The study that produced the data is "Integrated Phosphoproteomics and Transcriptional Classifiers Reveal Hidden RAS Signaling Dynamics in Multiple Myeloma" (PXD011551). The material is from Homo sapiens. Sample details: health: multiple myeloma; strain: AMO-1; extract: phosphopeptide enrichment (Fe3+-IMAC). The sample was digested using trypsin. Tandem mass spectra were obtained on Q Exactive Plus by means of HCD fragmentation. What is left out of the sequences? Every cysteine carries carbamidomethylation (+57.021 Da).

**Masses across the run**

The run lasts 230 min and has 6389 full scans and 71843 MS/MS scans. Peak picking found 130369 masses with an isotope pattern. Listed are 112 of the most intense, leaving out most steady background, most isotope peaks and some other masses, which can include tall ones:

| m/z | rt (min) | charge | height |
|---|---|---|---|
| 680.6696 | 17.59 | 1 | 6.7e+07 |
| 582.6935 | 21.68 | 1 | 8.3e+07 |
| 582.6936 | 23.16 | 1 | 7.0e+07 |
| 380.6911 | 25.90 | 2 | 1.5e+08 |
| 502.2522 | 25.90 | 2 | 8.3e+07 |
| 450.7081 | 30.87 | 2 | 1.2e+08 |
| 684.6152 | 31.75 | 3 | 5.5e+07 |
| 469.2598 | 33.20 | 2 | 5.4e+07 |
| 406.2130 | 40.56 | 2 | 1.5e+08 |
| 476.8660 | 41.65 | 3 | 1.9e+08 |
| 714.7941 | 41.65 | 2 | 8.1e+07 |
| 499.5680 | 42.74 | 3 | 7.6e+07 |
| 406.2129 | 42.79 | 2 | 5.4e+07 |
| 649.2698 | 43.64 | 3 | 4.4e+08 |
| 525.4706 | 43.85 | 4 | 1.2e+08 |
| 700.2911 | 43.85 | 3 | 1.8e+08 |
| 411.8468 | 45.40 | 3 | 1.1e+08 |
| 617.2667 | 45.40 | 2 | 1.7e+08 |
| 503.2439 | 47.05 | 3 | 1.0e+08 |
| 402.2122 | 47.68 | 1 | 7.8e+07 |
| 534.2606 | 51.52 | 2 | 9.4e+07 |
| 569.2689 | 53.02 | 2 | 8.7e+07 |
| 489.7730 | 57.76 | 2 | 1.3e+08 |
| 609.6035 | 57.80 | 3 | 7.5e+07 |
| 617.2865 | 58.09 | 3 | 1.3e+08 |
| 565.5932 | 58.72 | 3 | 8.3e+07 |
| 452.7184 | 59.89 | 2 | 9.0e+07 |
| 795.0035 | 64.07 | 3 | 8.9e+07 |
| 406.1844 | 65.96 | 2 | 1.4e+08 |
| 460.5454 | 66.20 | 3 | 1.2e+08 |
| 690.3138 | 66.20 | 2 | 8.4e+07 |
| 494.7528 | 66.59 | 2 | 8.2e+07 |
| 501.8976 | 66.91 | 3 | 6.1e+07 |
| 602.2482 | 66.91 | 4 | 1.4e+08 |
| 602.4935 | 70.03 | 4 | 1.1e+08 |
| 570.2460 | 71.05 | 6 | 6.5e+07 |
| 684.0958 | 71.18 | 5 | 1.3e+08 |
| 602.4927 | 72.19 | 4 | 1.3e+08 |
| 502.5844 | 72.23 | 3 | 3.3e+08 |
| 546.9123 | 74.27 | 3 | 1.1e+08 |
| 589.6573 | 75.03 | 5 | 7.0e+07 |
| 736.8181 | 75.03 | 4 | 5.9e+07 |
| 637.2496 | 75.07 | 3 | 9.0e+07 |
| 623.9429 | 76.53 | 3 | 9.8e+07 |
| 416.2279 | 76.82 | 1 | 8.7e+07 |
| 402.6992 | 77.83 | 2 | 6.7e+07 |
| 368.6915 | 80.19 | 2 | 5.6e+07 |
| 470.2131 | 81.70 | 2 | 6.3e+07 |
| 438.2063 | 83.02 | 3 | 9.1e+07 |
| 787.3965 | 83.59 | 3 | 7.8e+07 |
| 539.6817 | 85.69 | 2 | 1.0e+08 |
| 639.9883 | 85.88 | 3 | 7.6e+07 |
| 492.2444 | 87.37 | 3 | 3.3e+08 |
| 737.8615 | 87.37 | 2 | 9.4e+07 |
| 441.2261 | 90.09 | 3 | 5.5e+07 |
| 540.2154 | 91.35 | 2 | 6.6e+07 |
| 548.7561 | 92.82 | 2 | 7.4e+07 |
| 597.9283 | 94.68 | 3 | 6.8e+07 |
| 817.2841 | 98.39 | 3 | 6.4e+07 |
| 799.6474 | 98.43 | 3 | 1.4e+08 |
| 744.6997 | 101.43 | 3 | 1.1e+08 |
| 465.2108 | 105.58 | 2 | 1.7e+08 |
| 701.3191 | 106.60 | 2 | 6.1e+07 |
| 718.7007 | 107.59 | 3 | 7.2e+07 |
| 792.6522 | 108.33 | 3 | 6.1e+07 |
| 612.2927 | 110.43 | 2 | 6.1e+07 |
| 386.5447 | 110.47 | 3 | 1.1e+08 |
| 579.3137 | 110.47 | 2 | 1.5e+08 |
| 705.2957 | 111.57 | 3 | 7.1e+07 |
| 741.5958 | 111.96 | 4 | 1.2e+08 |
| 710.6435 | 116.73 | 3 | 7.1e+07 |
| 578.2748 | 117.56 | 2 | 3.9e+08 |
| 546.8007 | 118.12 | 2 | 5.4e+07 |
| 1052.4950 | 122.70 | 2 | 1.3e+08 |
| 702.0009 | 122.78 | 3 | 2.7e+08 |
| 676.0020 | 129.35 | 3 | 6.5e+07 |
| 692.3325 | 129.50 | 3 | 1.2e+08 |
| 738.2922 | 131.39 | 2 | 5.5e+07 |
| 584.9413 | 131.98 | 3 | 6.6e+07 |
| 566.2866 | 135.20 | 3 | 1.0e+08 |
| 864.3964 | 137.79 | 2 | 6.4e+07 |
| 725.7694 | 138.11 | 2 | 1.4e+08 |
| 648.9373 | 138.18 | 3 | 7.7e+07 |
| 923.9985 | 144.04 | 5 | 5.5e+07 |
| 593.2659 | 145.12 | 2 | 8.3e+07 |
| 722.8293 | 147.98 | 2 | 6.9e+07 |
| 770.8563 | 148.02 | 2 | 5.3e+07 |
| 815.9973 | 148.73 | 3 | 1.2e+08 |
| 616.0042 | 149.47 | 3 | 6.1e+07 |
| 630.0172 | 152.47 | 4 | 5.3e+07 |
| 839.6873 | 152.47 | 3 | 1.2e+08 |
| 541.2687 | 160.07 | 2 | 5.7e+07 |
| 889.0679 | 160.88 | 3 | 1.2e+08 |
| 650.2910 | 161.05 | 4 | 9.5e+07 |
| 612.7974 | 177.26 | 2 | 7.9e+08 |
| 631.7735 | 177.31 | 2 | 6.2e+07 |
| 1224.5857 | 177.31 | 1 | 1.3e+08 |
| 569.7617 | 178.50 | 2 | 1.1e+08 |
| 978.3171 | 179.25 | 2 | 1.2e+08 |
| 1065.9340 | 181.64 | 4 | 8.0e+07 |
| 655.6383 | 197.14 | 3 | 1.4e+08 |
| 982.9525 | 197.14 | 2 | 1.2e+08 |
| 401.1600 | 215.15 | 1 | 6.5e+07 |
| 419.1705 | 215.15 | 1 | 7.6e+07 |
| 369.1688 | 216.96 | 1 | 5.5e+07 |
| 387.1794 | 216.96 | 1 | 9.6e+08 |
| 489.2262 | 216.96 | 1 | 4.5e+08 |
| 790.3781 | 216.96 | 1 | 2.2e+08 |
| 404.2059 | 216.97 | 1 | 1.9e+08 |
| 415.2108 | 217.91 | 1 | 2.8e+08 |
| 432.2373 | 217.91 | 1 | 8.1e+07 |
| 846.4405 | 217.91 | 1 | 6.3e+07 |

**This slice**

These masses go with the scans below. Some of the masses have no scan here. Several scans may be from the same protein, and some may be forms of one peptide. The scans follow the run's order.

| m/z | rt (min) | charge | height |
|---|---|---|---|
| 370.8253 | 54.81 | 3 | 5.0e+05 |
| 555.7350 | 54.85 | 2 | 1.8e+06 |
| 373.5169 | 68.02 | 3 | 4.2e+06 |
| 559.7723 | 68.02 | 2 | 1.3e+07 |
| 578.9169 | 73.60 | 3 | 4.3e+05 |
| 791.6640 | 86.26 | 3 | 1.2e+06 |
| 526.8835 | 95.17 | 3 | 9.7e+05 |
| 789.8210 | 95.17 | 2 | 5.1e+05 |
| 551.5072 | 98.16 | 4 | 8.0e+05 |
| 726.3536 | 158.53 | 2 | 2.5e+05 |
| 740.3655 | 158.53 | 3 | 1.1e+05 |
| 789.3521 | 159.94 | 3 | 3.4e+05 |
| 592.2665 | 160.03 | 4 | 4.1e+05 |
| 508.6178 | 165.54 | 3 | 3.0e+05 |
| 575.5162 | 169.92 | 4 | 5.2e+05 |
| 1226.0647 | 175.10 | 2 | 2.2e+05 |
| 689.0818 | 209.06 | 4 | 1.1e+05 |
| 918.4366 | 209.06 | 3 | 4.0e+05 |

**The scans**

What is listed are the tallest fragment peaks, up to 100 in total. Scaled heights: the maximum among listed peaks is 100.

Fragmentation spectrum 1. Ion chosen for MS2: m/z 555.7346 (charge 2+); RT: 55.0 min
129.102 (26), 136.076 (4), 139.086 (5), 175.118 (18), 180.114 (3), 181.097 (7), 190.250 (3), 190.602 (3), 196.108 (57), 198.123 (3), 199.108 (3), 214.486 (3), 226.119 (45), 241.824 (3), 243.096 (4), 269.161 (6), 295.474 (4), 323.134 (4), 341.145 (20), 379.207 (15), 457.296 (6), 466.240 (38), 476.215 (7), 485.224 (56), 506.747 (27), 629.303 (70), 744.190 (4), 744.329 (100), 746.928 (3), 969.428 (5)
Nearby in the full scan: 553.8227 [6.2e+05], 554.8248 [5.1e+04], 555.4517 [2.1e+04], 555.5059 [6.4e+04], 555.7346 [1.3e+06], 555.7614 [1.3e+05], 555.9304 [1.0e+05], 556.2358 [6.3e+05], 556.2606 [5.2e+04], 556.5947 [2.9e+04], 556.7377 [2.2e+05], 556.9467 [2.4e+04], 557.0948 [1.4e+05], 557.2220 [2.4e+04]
Shortlist:
- AS(ph)KDYSGFR, 99%
Protein: La-related protein 4 (LARP4, Q71RC2)
Fragment assignments: {"136.08": "immonium Y", "175.12": "y1", "269.16": "b3-H3PO4", "379.21": "y3", "466.24": "y4", "506.75": "parent-H3PO4(2+)", "629.30": "y5", "744.33": "y6"}

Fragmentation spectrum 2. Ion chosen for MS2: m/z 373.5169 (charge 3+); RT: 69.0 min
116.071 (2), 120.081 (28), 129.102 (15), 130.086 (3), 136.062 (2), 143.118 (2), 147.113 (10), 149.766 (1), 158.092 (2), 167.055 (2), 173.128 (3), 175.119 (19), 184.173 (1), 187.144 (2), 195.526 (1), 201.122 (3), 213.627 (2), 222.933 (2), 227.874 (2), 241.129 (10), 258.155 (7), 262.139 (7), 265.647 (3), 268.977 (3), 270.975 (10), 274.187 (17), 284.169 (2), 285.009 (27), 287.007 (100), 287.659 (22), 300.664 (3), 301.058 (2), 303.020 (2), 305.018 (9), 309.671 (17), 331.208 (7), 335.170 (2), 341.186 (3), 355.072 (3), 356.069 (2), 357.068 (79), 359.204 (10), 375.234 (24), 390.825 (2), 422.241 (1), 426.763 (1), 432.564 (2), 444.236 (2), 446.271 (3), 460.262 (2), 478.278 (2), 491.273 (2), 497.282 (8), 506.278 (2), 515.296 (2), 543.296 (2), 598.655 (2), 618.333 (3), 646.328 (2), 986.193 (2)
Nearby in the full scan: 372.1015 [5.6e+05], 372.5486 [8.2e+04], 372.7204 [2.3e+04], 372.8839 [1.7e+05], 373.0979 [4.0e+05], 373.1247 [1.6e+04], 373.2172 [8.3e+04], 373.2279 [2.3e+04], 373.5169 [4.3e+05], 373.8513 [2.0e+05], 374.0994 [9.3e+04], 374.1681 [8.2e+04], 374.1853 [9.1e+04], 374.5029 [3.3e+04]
Shortlist:
- TRTFS(ph)ATVR, 99%
Protein: Calcium-regulated heat-stable protein 1 (CARHSP1, Q9Y2V2)
Fragment assignments: {"120.08": "immonium F", "158.09": "y1-NH3", "175.12": "y1", "241.13": "b2-NH3", "258.16": "b2", "274.19": "y2", "331.21": "a3", "359.20": "b3", "375.23": "y3", "446.27": "y4", "460.26": "y8-H3PO4(2+)", "478.28": "a4", "506.28": "b4", "515.30": "y5-H3PO4", "646.33": "b6-H3PO4"}

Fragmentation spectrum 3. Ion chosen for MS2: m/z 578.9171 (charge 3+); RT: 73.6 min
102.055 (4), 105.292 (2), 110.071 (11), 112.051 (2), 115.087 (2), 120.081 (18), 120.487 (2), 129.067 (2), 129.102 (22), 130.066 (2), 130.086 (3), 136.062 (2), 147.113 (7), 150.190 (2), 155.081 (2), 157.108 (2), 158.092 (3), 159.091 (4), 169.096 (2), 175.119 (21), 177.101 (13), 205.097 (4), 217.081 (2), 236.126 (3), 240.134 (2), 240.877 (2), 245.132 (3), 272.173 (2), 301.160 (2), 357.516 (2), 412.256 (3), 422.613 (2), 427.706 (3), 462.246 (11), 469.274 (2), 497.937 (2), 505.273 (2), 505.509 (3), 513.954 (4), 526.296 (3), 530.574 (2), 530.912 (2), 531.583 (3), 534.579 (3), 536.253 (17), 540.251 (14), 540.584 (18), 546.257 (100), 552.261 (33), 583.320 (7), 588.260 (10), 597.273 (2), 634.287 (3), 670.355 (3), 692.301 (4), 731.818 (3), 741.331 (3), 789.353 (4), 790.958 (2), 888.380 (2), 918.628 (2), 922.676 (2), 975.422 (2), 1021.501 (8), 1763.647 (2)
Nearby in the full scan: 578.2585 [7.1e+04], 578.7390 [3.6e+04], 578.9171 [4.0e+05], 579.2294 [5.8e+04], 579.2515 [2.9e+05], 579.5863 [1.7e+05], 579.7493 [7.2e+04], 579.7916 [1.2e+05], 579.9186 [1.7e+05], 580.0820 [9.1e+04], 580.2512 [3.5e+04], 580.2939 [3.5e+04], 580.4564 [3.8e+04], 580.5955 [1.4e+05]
Shortlist:
- RGSS(ph)FQSGRDDTWR, 85%
Protein: Exocyst complex component 2 (EXOC2, Q96KP1)
Fragment assignments: {"120.08": "immonium F", "157.11": "y1-H2O", "158.09": "y1-NH3", "159.09": "immonium W", "175.12": "y1", "217.08": "DT internal", "301.16": "b3", "462.25": "y3", "546.26": "parent-H3PO4(3+)", "588.26": "b11-H3PO4(2+)", "634.29": "y10(2+)", "692.30": "y5", "975.42": "y8-NH3"}

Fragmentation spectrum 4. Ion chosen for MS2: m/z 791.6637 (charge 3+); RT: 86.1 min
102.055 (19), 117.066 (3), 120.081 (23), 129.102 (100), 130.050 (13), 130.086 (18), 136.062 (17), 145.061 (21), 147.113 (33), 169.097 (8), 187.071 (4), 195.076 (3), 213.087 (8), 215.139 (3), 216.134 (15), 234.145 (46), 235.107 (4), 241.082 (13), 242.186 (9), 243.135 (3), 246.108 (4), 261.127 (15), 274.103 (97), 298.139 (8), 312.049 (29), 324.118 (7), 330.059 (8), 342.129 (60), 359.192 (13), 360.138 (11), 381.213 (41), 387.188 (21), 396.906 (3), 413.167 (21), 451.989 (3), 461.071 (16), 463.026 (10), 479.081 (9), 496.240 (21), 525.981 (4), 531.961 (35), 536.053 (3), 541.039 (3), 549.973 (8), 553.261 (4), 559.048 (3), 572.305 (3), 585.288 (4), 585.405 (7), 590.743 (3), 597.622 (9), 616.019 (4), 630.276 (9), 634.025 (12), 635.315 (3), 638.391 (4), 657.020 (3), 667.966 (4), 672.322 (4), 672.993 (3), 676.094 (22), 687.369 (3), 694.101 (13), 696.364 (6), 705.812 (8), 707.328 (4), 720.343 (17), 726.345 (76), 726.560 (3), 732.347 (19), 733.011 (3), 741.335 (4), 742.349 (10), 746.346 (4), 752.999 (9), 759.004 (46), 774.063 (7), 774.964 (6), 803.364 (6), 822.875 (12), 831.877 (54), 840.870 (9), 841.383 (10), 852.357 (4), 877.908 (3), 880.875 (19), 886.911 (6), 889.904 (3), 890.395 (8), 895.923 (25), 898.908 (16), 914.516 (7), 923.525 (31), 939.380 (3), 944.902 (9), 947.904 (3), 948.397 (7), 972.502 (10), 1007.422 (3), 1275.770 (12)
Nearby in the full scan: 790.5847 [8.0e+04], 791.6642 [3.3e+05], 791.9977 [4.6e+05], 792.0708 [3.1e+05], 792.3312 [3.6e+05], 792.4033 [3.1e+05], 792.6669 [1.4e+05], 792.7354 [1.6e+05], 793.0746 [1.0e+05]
Shortlist:
- SGEIKGNGS(ph)GGSRENS(ph)TVDFSK, 50%
- SGEIKGNGSGGS(ph)RENS(ph)TVDFSK, 40%
Same sequence; the site is what is uncertain.
Protein: Sodium bicarbonate cotransporter 3 (SLC4A7, Q9Y6M7)
Fragment assignments, taking the likeliest candidate: {"102.06": "immonium E", "117.07": "a2", "120.08": "immonium F", "129.10": "y1-H2O", "130.09": "y1-NH3", "145.06": "b2", "147.11": "y1", "216.13": "y2-H2O", "234.15": "y2", "246.11": "a3", "274.10": "b3", "359.19": "a4", "381.21": "y3", "387.19": "b4", "496.24": "y4", "572.31": "b6", "585.29": "b13-H3PO4(2+)", "696.36": "y6", "726.35": "b8-NH3", "759.00": "parent-H3PO4(3+)", "852.36": "y16-H3PO4(2+)", "880.88": "y17-H3PO4(2+)", "890.40": "b18-H3PO4(2+)", "939.38": "b18(2+)", "944.90": "y18-H3PO4(2+)", "947.90": "b19-H3PO4(2+)"}

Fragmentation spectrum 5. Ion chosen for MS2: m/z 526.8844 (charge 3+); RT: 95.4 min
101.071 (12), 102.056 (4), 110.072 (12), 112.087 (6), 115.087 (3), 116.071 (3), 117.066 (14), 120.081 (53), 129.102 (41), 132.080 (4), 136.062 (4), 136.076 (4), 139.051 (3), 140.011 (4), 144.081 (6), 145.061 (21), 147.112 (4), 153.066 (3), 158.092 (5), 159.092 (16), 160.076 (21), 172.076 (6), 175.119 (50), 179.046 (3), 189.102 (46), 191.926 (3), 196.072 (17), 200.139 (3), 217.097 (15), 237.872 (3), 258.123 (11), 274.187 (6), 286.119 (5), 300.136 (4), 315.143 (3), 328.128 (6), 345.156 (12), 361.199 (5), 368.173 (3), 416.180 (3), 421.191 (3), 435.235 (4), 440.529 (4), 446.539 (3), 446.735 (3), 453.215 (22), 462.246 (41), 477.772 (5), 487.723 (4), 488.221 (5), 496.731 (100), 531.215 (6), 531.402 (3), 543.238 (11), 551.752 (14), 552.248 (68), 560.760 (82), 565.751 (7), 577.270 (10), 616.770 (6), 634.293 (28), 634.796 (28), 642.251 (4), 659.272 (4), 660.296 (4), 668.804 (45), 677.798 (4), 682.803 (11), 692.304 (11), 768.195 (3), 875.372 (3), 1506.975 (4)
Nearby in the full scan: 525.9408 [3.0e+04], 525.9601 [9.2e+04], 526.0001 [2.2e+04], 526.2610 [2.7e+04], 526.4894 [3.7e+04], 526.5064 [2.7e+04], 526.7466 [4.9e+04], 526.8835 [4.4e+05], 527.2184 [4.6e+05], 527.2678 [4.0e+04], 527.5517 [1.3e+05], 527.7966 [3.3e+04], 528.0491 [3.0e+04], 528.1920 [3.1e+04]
Against scan 3, this peptide measures about 156.10 Da lighter. Shared peaks include scan 3's y1, y3, y5 and y10(2+). Moved by the same mass: scan 3's b3 to 145.06 (b2 here).
Shortlist:
- GSS(ph)FQSGRDDTWR, 99%
Protein: Exocyst complex component 2 (EXOC2, Q96KP1)
Fragment assignments: {"101.07": "immonium Q", "112.09": "immonium R-NH3", "117.07": "a2", "120.08": "immonium F", "145.06": "b2", "158.09": "y1-NH3", "159.09": "immonium W", "175.12": "y1", "361.20": "y2", "453.22": "y7(2+)", "462.25": "y3", "487.72": "y8-H2O(2+)", "488.22": "y8-NH3(2+)", "496.73": "y8(2+)", "551.75": "y9-H2O(2+)", "552.25": "y9-NH3(2+)", "560.76": "y9(2+)", "577.27": "y4", "634.29": "y10(2+)", "634.80": "y10(2+) iso1", "668.80": "y11-H3PO4(2+)", "692.30": "y5"}

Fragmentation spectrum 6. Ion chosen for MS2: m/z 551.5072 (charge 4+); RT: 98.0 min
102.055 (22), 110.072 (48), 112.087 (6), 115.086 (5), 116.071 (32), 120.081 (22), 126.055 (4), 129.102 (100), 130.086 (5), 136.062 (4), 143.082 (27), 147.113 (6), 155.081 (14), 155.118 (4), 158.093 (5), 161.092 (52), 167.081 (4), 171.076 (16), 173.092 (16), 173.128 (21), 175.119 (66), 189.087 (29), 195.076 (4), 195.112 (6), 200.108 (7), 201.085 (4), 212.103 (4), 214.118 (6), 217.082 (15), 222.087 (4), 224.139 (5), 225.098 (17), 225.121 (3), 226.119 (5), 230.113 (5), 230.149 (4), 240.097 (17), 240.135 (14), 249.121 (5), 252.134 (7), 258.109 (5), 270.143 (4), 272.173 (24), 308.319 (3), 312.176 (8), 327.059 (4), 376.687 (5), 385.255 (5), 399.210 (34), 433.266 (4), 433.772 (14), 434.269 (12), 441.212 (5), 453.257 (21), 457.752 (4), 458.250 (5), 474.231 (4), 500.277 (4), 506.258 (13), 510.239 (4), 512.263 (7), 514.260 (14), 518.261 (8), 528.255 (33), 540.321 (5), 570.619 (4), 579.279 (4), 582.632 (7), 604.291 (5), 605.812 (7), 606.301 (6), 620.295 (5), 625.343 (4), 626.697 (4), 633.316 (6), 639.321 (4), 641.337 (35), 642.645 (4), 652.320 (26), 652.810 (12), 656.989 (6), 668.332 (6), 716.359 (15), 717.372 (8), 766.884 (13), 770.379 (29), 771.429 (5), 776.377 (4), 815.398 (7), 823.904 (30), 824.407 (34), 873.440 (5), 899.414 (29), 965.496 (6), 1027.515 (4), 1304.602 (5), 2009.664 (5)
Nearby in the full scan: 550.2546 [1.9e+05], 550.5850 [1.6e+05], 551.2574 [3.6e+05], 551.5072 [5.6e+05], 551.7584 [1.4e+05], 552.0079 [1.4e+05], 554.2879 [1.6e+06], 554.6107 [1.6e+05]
Shortlist:
- TSS(ph)TVNTKFEKEELESHR via the M+1 peak, 60%
- TS(ph)STVNTKFEKEELESHR via the M+1 peak, 20%
- TSST(ph)VNTKFEKEELESHR via the M+1 peak, 15%
Same sequence; the site is what is uncertain.
Protein: Sodium bicarbonate cotransporter 3 (SLC4A7, Q9Y6M7)
Fragment assignments, taking the likeliest candidate: {"102.06": "immonium E", "110.07": "immonium H", "112.09": "immonium R-NH3", "120.08": "immonium F", "158.09": "y1-NH3", "161.09": "a2", "171.08": "b2-H2O", "175.12": "y1", "189.09": "b2", "200.11": "y3(2+)", "214.12": "VN internal", "217.08": "ES internal", "225.10": "SH internal", "230.15": "TK internal", "258.11": "b3-H3PO4", "312.18": "y2", "376.69": "y6-H2O(2+)", "399.21": "y3", "441.21": "y7-H2O(2+)", "506.26": "TKFE internal", "510.24": "y4-H2O", "514.26": "y8(2+)", "528.26": "y4", "582.63": "y14(3+)", "641.34": "y5", "652.32": "y10(2+)", "716.36": "y11(2+)", "766.88": "y12(2+)", "770.38": "y6", "815.40": "y13-NH3(2+)", "823.90": "y13(2+)", "824.41": "y13(2+) iso1", "873.44": "y14(2+)", "899.41": "y7", "1027.52": "y8"}

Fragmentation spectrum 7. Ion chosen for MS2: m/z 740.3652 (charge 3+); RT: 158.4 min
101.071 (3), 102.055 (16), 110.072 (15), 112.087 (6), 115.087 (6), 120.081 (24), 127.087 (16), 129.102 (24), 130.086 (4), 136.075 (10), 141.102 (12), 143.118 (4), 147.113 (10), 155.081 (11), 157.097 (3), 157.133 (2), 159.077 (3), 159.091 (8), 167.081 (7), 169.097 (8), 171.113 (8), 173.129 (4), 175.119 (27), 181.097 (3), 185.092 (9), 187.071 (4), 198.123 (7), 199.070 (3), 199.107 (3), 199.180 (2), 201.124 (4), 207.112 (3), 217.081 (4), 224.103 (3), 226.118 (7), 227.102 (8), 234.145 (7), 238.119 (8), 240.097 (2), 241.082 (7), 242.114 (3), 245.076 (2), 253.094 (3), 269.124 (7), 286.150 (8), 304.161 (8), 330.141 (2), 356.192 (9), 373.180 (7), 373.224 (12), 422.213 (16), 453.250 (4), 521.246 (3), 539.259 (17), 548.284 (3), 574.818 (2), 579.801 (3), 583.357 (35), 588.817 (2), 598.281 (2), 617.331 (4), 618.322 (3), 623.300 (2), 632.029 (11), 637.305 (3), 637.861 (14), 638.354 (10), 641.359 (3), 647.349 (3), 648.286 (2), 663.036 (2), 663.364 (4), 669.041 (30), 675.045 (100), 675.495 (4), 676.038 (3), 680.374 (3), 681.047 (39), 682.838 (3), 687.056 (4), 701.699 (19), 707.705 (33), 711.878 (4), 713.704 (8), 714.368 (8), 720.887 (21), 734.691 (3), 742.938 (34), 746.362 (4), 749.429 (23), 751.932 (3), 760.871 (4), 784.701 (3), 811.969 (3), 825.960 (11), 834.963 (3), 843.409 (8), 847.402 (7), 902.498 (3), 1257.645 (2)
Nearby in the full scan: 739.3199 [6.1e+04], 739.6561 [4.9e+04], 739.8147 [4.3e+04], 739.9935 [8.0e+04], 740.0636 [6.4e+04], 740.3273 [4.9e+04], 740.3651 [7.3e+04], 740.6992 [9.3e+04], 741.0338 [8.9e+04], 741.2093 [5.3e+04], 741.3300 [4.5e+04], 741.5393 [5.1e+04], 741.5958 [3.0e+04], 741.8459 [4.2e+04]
Shortlist:
- ERSPS(ph)PLRGNVVPS(ph)PLPTR, 95%
- ERS(ph)PSPLRGNVVPS(ph)PLPTR, 5%
Same sequence; the site is what is uncertain.
Protein: Calcium-regulated heat-stable protein 1 (CARHSP1, Q9Y2V2)
Fragment assignments, taking the likeliest candidate: {"102.06": "a1", "112.09": "immonium R-NH3", "175.12": "y1", "269.12": "b2-NH3", "286.15": "b2", "356.19": "y3-NH3", "373.18": "b3", "373.22": "y3", "453.25": "b8-H3PO4(2+)", "539.26": "b5-H3PO4", "583.36": "y5", "637.31": "b11(2+)", "637.86": "b12-H3PO4(2+)", "707.71": "parent-H3PO4(3+)", "734.69": "parent-NH3(3+)", "742.94": "y14-H3PO4(2+)", "749.43": "y7-H3PO4", "847.40": "y7"}

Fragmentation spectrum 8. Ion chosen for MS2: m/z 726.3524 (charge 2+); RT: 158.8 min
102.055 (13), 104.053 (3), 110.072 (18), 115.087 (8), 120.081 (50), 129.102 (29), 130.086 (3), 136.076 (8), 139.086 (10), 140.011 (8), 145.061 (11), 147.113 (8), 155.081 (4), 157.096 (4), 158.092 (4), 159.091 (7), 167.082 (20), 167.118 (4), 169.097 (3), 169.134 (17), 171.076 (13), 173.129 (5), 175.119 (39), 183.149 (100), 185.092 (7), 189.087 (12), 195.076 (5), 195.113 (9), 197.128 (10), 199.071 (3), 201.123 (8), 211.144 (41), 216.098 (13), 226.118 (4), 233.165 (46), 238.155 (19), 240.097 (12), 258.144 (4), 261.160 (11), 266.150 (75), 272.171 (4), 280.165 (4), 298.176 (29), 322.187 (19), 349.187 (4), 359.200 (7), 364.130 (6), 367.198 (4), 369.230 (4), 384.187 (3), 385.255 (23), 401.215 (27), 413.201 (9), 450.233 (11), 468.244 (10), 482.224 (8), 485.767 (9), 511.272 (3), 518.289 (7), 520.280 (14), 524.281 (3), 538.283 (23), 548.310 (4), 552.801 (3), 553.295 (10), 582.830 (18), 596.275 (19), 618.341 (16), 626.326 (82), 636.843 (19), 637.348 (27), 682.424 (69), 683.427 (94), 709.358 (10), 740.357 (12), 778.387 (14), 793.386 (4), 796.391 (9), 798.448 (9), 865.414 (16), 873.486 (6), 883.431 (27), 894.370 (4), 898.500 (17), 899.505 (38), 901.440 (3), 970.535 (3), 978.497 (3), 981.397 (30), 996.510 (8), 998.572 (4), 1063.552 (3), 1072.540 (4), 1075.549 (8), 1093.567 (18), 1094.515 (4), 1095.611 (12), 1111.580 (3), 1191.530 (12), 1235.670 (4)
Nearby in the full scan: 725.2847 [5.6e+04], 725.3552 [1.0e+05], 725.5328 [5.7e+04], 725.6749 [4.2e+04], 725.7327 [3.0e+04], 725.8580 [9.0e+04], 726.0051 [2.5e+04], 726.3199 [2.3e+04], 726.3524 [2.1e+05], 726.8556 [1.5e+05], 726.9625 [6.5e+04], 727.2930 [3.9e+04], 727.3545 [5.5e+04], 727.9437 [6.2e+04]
Shortlist:
- FLPISST(ph)PQPER, 80%
- FLPISS(ph)TPQPER, 15%
Same sequence; the site is what is uncertain.
Protein: Protein spire homolog 1 (SPIRE1, Q08AE8)
Fragment assignments, taking the likeliest candidate: {"102.06": "immonium E", "120.08": "immonium F", "158.09": "y1-NH3", "175.12": "y1", "233.17": "a2", "261.16": "b2", "280.17": "PIS-H2O internal", "298.18": "PIS internal", "384.19": "y3-NH3", "401.22": "y3", "596.28": "y10(2+)", "626.33": "y5", "709.36": "y6-H3PO4", "796.39": "y7-H3PO4", "883.43": "y8-H3PO4", "894.37": "y7", "981.40": "y8", "996.51": "y9-H3PO4", "1093.57": "y10-H3PO4", "1191.53": "y10"}

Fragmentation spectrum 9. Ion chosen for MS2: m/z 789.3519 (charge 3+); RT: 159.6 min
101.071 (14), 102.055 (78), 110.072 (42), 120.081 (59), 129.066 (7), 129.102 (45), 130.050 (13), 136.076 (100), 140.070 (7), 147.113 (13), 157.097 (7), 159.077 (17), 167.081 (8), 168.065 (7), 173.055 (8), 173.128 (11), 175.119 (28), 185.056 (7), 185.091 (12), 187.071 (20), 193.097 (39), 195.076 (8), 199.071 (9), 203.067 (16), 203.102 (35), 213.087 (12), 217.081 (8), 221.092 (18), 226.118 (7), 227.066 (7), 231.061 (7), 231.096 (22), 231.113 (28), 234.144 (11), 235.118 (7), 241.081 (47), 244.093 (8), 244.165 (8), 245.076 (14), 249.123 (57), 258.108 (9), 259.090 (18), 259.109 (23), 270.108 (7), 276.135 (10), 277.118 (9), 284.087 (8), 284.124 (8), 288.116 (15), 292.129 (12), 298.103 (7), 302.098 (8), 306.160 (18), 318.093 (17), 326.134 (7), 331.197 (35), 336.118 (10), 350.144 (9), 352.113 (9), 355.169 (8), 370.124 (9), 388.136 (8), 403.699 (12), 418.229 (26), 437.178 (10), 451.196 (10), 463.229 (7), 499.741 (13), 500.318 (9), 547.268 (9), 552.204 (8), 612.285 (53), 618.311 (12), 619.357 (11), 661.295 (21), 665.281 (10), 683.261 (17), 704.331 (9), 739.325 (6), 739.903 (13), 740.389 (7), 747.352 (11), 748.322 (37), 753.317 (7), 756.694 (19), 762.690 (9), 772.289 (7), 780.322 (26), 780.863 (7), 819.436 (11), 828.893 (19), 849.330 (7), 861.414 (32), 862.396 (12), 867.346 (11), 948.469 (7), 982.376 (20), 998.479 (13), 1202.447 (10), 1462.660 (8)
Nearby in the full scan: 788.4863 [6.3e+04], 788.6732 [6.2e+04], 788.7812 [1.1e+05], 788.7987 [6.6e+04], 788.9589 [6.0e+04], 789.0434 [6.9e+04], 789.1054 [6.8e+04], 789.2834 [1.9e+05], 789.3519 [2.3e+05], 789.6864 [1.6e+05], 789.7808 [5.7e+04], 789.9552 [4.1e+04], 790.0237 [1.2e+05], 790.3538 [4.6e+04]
Shortlist:
- GNTRNS(ph)PPPYGFHLSPEEMR, 85%
Protein: Rhomboid-related protein 4 (RHBDD1, Q8TEB9)
Fragment assignments: {"102.06": "immonium E", "110.07": "immonium H", "120.08": "immonium F", "136.08": "immonium Y", "175.12": "y1", "306.16": "y2", "355.17": "b7-H3PO4(2+)", "403.70": "b8-H3PO4(2+)", "499.74": "y8(2+)", "612.29": "b6-H3PO4", "661.30": "y5", "704.33": "b13-H3PO4(2+)", "748.32": "y6", "753.32": "b13(2+)", "756.69": "parent-H3PO4(3+)", "828.89": "y14(2+)", "861.41": "y7", "998.48": "y8", "1462.66": "y12"}

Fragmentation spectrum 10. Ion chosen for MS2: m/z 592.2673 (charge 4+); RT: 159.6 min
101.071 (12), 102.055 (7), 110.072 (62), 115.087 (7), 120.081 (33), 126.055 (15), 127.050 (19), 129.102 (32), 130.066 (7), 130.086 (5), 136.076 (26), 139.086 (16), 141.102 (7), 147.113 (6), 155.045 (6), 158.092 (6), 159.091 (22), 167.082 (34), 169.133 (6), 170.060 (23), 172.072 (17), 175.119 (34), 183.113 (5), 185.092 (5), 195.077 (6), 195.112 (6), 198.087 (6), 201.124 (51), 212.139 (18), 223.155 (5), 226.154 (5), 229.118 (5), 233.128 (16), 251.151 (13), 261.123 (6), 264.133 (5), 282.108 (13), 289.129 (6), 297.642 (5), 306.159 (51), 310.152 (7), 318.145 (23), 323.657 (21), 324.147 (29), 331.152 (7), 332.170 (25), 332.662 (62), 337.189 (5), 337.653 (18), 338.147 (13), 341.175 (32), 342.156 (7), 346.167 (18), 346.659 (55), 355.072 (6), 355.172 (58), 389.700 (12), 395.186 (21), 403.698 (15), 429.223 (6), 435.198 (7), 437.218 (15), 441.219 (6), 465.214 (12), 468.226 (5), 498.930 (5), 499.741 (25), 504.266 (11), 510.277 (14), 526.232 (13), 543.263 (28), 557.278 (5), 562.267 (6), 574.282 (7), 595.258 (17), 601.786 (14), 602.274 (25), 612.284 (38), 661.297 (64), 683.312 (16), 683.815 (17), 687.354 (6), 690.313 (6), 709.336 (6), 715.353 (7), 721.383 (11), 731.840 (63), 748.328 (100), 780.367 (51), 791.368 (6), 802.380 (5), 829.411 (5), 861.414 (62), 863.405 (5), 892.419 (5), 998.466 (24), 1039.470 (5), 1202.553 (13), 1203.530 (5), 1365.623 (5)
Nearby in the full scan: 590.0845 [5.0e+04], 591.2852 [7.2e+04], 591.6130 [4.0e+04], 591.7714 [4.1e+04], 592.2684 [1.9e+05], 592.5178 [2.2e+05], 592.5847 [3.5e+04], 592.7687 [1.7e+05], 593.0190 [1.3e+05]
Same neutral mass as scan 9, at another charge and at about the same time. Recurring here: that scan's y1, y2, y5, y6, y7, y8 and y8(2+).
Shortlist:
- GNTRNS(ph)PPPYGFHLSPEEMR, 99%
Protein: Rhomboid-related protein 4 (RHBDD1, Q8TEB9)
Fragment assignments: {"102.06": "immonium E", "110.07": "immonium H", "120.08": "immonium F", "136.08": "immonium Y", "155.05": "b2-NH3", "158.09": "y1-NH3", "167.08": "SP-H2O internal", "172.07": "b2", "175.12": "y1", "183.11": "LS-H2O internal", "185.09": "SP internal", "195.11": "PP internal", "201.12": "LS internal", "223.16": "HL-CO internal", "233.13": "PY-CO internal", "251.15": "HL internal", "261.12": "PY internal", "289.13": "y2-NH3", "306.16": "y2", "318.15": "PYG internal", "331.15": "y5(2+)", "342.16": "GFH internal", "355.17": "b7-H3PO4(2+)", "403.70": "b8-H3PO4(2+)", "429.22": "b4", "435.20": "y3", "465.21": "PYGF internal", "499.74": "y8(2+)", "526.23": "b5-NH3", "543.26": "b5", "562.27": "b11-H3PO4(2+)", "601.79": "y10(2+)", "602.27": "PYGFH internal", "612.28": "b6-H3PO4", "661.30": "y5", "683.31": "y11(2+)", "683.82": "y11(2+) iso1", "709.34": "b7-H3PO4", "715.35": "PYGFHL internal", "731.84": "y12(2+)", "748.33": "y6", "780.37": "y13(2+)", "861.41": "y7", "863.41": "y15-H3PO4(2+)", "998.47": "y8", "1202.55": "y10", "1365.62": "y11"}

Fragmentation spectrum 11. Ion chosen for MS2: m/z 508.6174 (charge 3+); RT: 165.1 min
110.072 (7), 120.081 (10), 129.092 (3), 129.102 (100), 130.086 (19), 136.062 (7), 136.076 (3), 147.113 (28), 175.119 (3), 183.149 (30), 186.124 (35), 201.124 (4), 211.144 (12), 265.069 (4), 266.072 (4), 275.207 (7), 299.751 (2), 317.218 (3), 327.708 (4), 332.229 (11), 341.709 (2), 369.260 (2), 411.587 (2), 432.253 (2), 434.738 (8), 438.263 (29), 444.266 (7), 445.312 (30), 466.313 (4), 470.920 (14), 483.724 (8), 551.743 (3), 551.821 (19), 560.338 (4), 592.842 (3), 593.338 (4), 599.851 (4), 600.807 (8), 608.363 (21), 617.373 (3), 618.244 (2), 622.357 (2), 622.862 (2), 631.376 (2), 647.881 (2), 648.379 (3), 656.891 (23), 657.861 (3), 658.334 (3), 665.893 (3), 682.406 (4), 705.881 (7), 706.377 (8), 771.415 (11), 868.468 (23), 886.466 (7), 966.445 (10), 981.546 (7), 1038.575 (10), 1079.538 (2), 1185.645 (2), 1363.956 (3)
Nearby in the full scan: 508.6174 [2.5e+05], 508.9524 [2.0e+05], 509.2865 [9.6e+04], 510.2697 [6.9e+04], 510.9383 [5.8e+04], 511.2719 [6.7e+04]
Shortlist:
- IPLVRS(ph)FADIGKK, 75%
- IPIVRS(ph)FADIGKK, 25%
I/L variants: identical fragment masses.
Protein: Sodium bicarbonate cotransporter 3 (SLC4A7, Q9Y6M7) (or a close relative)
Fragment assignments, taking the likeliest candidate: {"120.08": "immonium F", "129.10": "y1-H2O", "130.09": "y1-NH3", "147.11": "y1", "183.15": "a2", "211.14": "b2", "275.21": "y2", "332.23": "y3", "369.26": "LVR internal", "445.31": "y4", "466.31": "PLVR internal", "470.92": "y12(3+)", "551.82": "y10-H3PO4(2+)", "560.34": "y5", "600.81": "y10(2+)", "608.36": "y11-H3PO4(2+)", "631.38": "y6", "656.89": "y12-H3PO4(2+)", "705.88": "y12(2+)", "706.38": "y12(2+) iso1", "981.55": "b9-H3PO4", "1079.54": "b9"}

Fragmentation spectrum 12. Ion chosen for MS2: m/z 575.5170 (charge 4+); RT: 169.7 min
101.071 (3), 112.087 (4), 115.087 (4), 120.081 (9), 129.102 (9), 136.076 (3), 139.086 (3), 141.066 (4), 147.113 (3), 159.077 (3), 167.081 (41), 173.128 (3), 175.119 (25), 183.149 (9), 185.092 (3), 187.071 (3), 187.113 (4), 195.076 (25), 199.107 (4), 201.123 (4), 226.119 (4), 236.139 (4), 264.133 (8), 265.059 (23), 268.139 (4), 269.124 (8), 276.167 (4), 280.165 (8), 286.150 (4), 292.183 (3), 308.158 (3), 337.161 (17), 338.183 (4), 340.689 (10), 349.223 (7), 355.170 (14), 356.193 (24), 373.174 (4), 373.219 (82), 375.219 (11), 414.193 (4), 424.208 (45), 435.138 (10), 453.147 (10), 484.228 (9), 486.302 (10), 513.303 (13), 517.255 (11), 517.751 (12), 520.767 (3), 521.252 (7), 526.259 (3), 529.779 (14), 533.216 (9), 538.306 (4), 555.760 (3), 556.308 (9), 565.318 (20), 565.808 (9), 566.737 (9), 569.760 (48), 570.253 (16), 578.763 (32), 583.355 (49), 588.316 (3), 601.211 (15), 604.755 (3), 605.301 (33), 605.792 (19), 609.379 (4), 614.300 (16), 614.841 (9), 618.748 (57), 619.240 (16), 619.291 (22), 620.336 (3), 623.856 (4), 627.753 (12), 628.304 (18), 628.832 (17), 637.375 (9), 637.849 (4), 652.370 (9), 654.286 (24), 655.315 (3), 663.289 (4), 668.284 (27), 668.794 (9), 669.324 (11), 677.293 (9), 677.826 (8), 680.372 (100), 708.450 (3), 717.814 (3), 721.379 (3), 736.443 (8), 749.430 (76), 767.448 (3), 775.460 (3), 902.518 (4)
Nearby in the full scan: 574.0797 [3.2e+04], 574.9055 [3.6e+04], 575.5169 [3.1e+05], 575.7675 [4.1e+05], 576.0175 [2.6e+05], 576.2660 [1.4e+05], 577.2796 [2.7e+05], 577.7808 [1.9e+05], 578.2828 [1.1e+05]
Relative to scan 7, the neutral mass is about 79.97 Da heavier. Shared peaks include scan 7's b2, y1, y3 and y5. Moved by the same mass, divided by the ion's charge: that scan's b3 to 453.15, b11(2+) to 677.29.
Shortlist:
- ERS(ph)PS(ph)PLRGNVVPS(ph)PLPTR, 98%
Protein: Calcium-regulated heat-stable protein 1 (CARHSP1, Q9Y2V2)
Fragment assignments: {"112.09": "immonium R-NH3", "175.12": "y1", "187.11": "y3(2+)", "199.11": "PT internal", "265.06": "S(ph)P internal", "268.14": "b2-H2O", "269.12": "b2-NH3", "276.17": "y2", "286.15": "b2", "292.18": "y5(2+)", "355.17": "b3-H3PO4", "356.19": "y3-NH3", "373.22": "y3", "375.22": "y7-H3PO4(2+)", "424.21": "y7(2+)", "435.14": "b3-H2O", "453.15": "b3", "486.30": "y4", "533.22": "b8-H2O(2+)", "538.31": "PLRGN internal", "578.76": "b10-H3PO4(2+)", "583.36": "y5", "618.75": "b10-H2O(2+)", "619.24": "b10-NH3(2+)", "627.75": "b10(2+)", "628.30": "b11-H3PO4(2+)", "637.38": "PLRGNV internal", "652.37": "y6-H3PO4", "668.28": "b11-H2O(2+)", "677.29": "b11(2+)", "677.83": "b12-H3PO4(2+)", "717.81": "b12-H2O(2+)", "749.43": "y7-H3PO4"}

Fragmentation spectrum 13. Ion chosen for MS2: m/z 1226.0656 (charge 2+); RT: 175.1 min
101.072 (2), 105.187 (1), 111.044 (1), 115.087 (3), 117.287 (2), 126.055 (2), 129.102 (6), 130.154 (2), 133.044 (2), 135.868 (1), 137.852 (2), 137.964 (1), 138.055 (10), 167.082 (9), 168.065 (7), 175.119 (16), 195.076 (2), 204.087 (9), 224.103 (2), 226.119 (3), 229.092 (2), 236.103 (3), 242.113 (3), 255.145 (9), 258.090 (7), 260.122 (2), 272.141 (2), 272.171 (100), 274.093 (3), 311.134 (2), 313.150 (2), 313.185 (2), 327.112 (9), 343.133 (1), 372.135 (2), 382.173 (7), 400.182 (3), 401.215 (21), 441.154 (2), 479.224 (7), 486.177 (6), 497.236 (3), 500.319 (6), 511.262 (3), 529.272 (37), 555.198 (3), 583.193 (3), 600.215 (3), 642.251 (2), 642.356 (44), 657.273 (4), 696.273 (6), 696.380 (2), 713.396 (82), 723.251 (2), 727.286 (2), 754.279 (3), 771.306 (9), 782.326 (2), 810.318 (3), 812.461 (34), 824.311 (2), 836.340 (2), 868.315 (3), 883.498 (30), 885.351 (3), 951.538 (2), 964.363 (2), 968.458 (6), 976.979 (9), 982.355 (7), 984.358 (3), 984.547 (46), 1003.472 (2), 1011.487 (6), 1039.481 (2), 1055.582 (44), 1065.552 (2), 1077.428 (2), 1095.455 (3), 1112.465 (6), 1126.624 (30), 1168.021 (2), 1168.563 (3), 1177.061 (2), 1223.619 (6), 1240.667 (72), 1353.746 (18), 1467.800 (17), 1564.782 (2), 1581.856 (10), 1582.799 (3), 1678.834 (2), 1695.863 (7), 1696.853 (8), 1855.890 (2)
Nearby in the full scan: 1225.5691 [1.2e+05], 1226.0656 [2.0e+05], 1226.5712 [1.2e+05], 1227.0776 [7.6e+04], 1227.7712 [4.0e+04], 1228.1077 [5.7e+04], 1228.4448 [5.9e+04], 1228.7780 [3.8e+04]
Shortlist:
- ASTAS(ph)PCNNNINAATAVALQEPR via the M+1 peak, 99%
Protein: La-related protein 4 (LARP4, Q71RC2)
Fragment assignments: {"101.07": "immonium Q", "133.04": "immonium C(cam)", "175.12": "y1", "229.09": "NN internal", "242.11": "b3-H2O", "255.15": "y2-NH3", "258.09": "PC internal", "260.12": "b3", "272.17": "y2", "313.15": "b4-H2O", "313.19": "ALQ internal", "343.13": "NNN internal", "372.14": "PCN internal", "400.18": "b5-H3PO4", "401.22": "y3", "486.18": "PCNN internal", "497.24": "b6-H3PO4", "511.26": "y4-H2O", "529.27": "y4", "600.22": "PCNNN internal", "642.36": "y5", "657.27": "b7-H3PO4", "696.38": "y6-NH3", "713.40": "y6", "771.31": "b8-H3PO4", "812.46": "y7", "883.50": "y8", "885.35": "b9-H3PO4", "968.46": "y18-NH3(2+)", "976.98": "y18(2+)", "984.55": "y9", "1011.49": "y19-H3PO4(2+)", "1055.58": "y10", "1112.47": "b11-H3PO4", "1126.62": "y11", "1223.62": "y12-NH3", "1240.67": "y12", "1353.75": "y13", "1467.80": "y14", "1564.78": "y15-NH3", "1581.86": "y15", "1678.83": "y16-NH3", "1695.86": "y16", "1696.85": "y16 iso1", "1855.89": "y17"}

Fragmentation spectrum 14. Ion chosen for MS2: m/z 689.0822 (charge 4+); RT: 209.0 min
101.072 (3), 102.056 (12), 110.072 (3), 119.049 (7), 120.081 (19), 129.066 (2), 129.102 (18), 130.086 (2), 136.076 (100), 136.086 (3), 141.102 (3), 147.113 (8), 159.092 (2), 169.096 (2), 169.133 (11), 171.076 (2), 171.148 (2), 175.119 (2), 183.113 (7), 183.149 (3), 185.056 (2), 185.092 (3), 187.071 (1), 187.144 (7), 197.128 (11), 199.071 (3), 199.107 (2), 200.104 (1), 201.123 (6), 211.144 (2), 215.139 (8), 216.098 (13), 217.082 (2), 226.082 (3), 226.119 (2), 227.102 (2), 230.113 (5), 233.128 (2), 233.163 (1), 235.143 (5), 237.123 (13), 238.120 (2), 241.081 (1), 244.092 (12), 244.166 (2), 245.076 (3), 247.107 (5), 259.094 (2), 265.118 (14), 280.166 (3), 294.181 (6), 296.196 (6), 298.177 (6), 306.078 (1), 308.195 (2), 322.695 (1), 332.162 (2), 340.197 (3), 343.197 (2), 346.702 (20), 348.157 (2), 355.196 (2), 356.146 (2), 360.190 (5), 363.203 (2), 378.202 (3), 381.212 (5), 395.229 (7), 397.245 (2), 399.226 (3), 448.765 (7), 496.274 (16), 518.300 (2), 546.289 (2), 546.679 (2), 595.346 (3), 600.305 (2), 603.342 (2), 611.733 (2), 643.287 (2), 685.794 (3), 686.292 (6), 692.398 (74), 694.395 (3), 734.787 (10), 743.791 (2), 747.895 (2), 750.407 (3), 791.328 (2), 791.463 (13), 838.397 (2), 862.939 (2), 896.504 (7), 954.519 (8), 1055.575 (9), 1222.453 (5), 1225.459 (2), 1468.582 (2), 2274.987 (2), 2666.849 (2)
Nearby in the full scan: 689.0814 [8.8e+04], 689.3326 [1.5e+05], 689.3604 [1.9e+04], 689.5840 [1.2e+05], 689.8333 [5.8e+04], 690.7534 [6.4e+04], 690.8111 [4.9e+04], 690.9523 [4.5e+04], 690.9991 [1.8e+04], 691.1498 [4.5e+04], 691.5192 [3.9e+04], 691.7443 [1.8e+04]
Shortlist:
- NEDEDS(ph)PNKLYTLVTYVPVTTFK, 95%
Protein: Large ribosomal subunit protein eL31 (RPL31, P62899)
Fragment assignments: {"102.06": "immonium E", "120.08": "immonium F", "129.10": "y1-H2O", "130.09": "y1-NH3", "136.08": "immonium Y", "147.11": "y1", "169.13": "VP-CO internal", "183.11": "VT-H2O internal", "187.14": "TL-CO internal", "197.13": "VP internal", "201.12": "VT internal", "215.14": "TL internal", "216.10": "a2", "217.08": "ED-CO internal", "226.08": "b2-H2O", "237.12": "YT-CO internal", "244.09": "b2", "245.08": "ED internal", "247.11": "YT-H2O internal", "265.12": "YT internal", "294.18": "y2", "296.20": "VPV internal", "298.18": "y5(2+)", "340.20": "PNK internal", "346.70": "y6(2+)", "360.19": "YVP internal", "378.20": "y3-NH3", "395.23": "y3", "397.25": "VPVT internal", "399.23": "PVTT internal", "496.27": "y4", "546.29": "PVTTF internal", "546.68": "b9-NH3(2+)", "595.35": "y5", "611.73": "b10(2+)", "692.40": "y6", "734.79": "b12-H2O(2+)", "743.79": "b12(2+)", "791.33": "b13-H2O(2+)", "791.46": "y7", "954.52": "y8", "1055.58": "y9", "1222.45": "b10", "1468.58": "b12-H2O"}

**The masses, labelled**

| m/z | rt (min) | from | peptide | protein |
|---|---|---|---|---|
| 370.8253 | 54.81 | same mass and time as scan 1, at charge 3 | AS(ph)KDYSGFR | LARP4 |
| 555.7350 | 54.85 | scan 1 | AS(ph)KDYSGFR | LARP4 |
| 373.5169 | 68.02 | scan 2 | TRTFS(ph)ATVR | CARHSP1 |
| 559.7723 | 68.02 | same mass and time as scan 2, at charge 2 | TRTFS(ph)ATVR | CARHSP1 |
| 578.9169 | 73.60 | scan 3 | RGSS(ph)FQSGRDDTWR | EXOC2 |
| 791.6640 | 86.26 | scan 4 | SGEIKGNGS(ph)GGSRENS(ph)TVDFSK (site uncertain) | SLC4A7 |
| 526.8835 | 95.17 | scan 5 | GSS(ph)FQSGRDDTWR | EXOC2 |
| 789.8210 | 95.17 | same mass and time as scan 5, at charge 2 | GSS(ph)FQSGRDDTWR | EXOC2 |
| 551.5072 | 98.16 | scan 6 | TSS(ph)TVNTKFEKEELESHR via the M+1 peak (site uncertain) | SLC4A7 |
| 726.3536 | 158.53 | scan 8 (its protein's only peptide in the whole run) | FLPISST(ph)PQPER (site uncertain) | SPIRE1 (rests on one peptide) |
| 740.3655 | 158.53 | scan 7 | ERSPS(ph)PLRGNVVPS(ph)PLPTR (site uncertain) | CARHSP1 |
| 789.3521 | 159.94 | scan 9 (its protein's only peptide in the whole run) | GNTRNS(ph)PPPYGFHLSPEEMR | RHBDD1 (rests on one peptide) |
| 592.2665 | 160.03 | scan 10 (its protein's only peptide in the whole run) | GNTRNS(ph)PPPYGFHLSPEEMR | RHBDD1 (rests on one peptide) |
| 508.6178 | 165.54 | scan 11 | IPLVRS(ph)FADIGKK (I or L uncertain) | SLC4A7 (or a close relative) |
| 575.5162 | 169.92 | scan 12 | ERS(ph)PS(ph)PLRGNVVPS(ph)PLPTR | CARHSP1 |
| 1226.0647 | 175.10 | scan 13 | ASTAS(ph)PCNNNINAATAVALQEPR via the M+1 peak | LARP4 |
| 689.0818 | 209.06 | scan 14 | NEDEDS(ph)PNKLYTLVTYVPVTTFK | RPL31 |
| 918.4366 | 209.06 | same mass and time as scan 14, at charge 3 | NEDEDS(ph)PNKLYTLVTYVPVTTFK | RPL31 |

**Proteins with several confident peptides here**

- Scans 1 and 13: 2 peptides of La-related protein 4 (LARP4, Q71RC2). These scans cover residues 593-615 and 672-680 of its 724 residues.
- Scans 2, 7 and 12: 2 peptides of Calcium-regulated heat-stable protein 1 (CARHSP1, Q9Y2V2). These scans cover residues 28-46 and 48-56 of its 147 residues.
- Scans 3 and 5: 2 peptides of Exocyst complex component 2 (EXOC2, Q96KP1). These scans cover residues 429-442 of its 924 residues.
- Scans 4, 6 and 11: 3 peptides of Sodium bicarbonate cotransporter 3 (SLC4A7, Q9Y6M7). These scans cover residues 24-41, 228-240 and 392-413 of its 1214 residues. 1 of the peptides could also come from a close relative.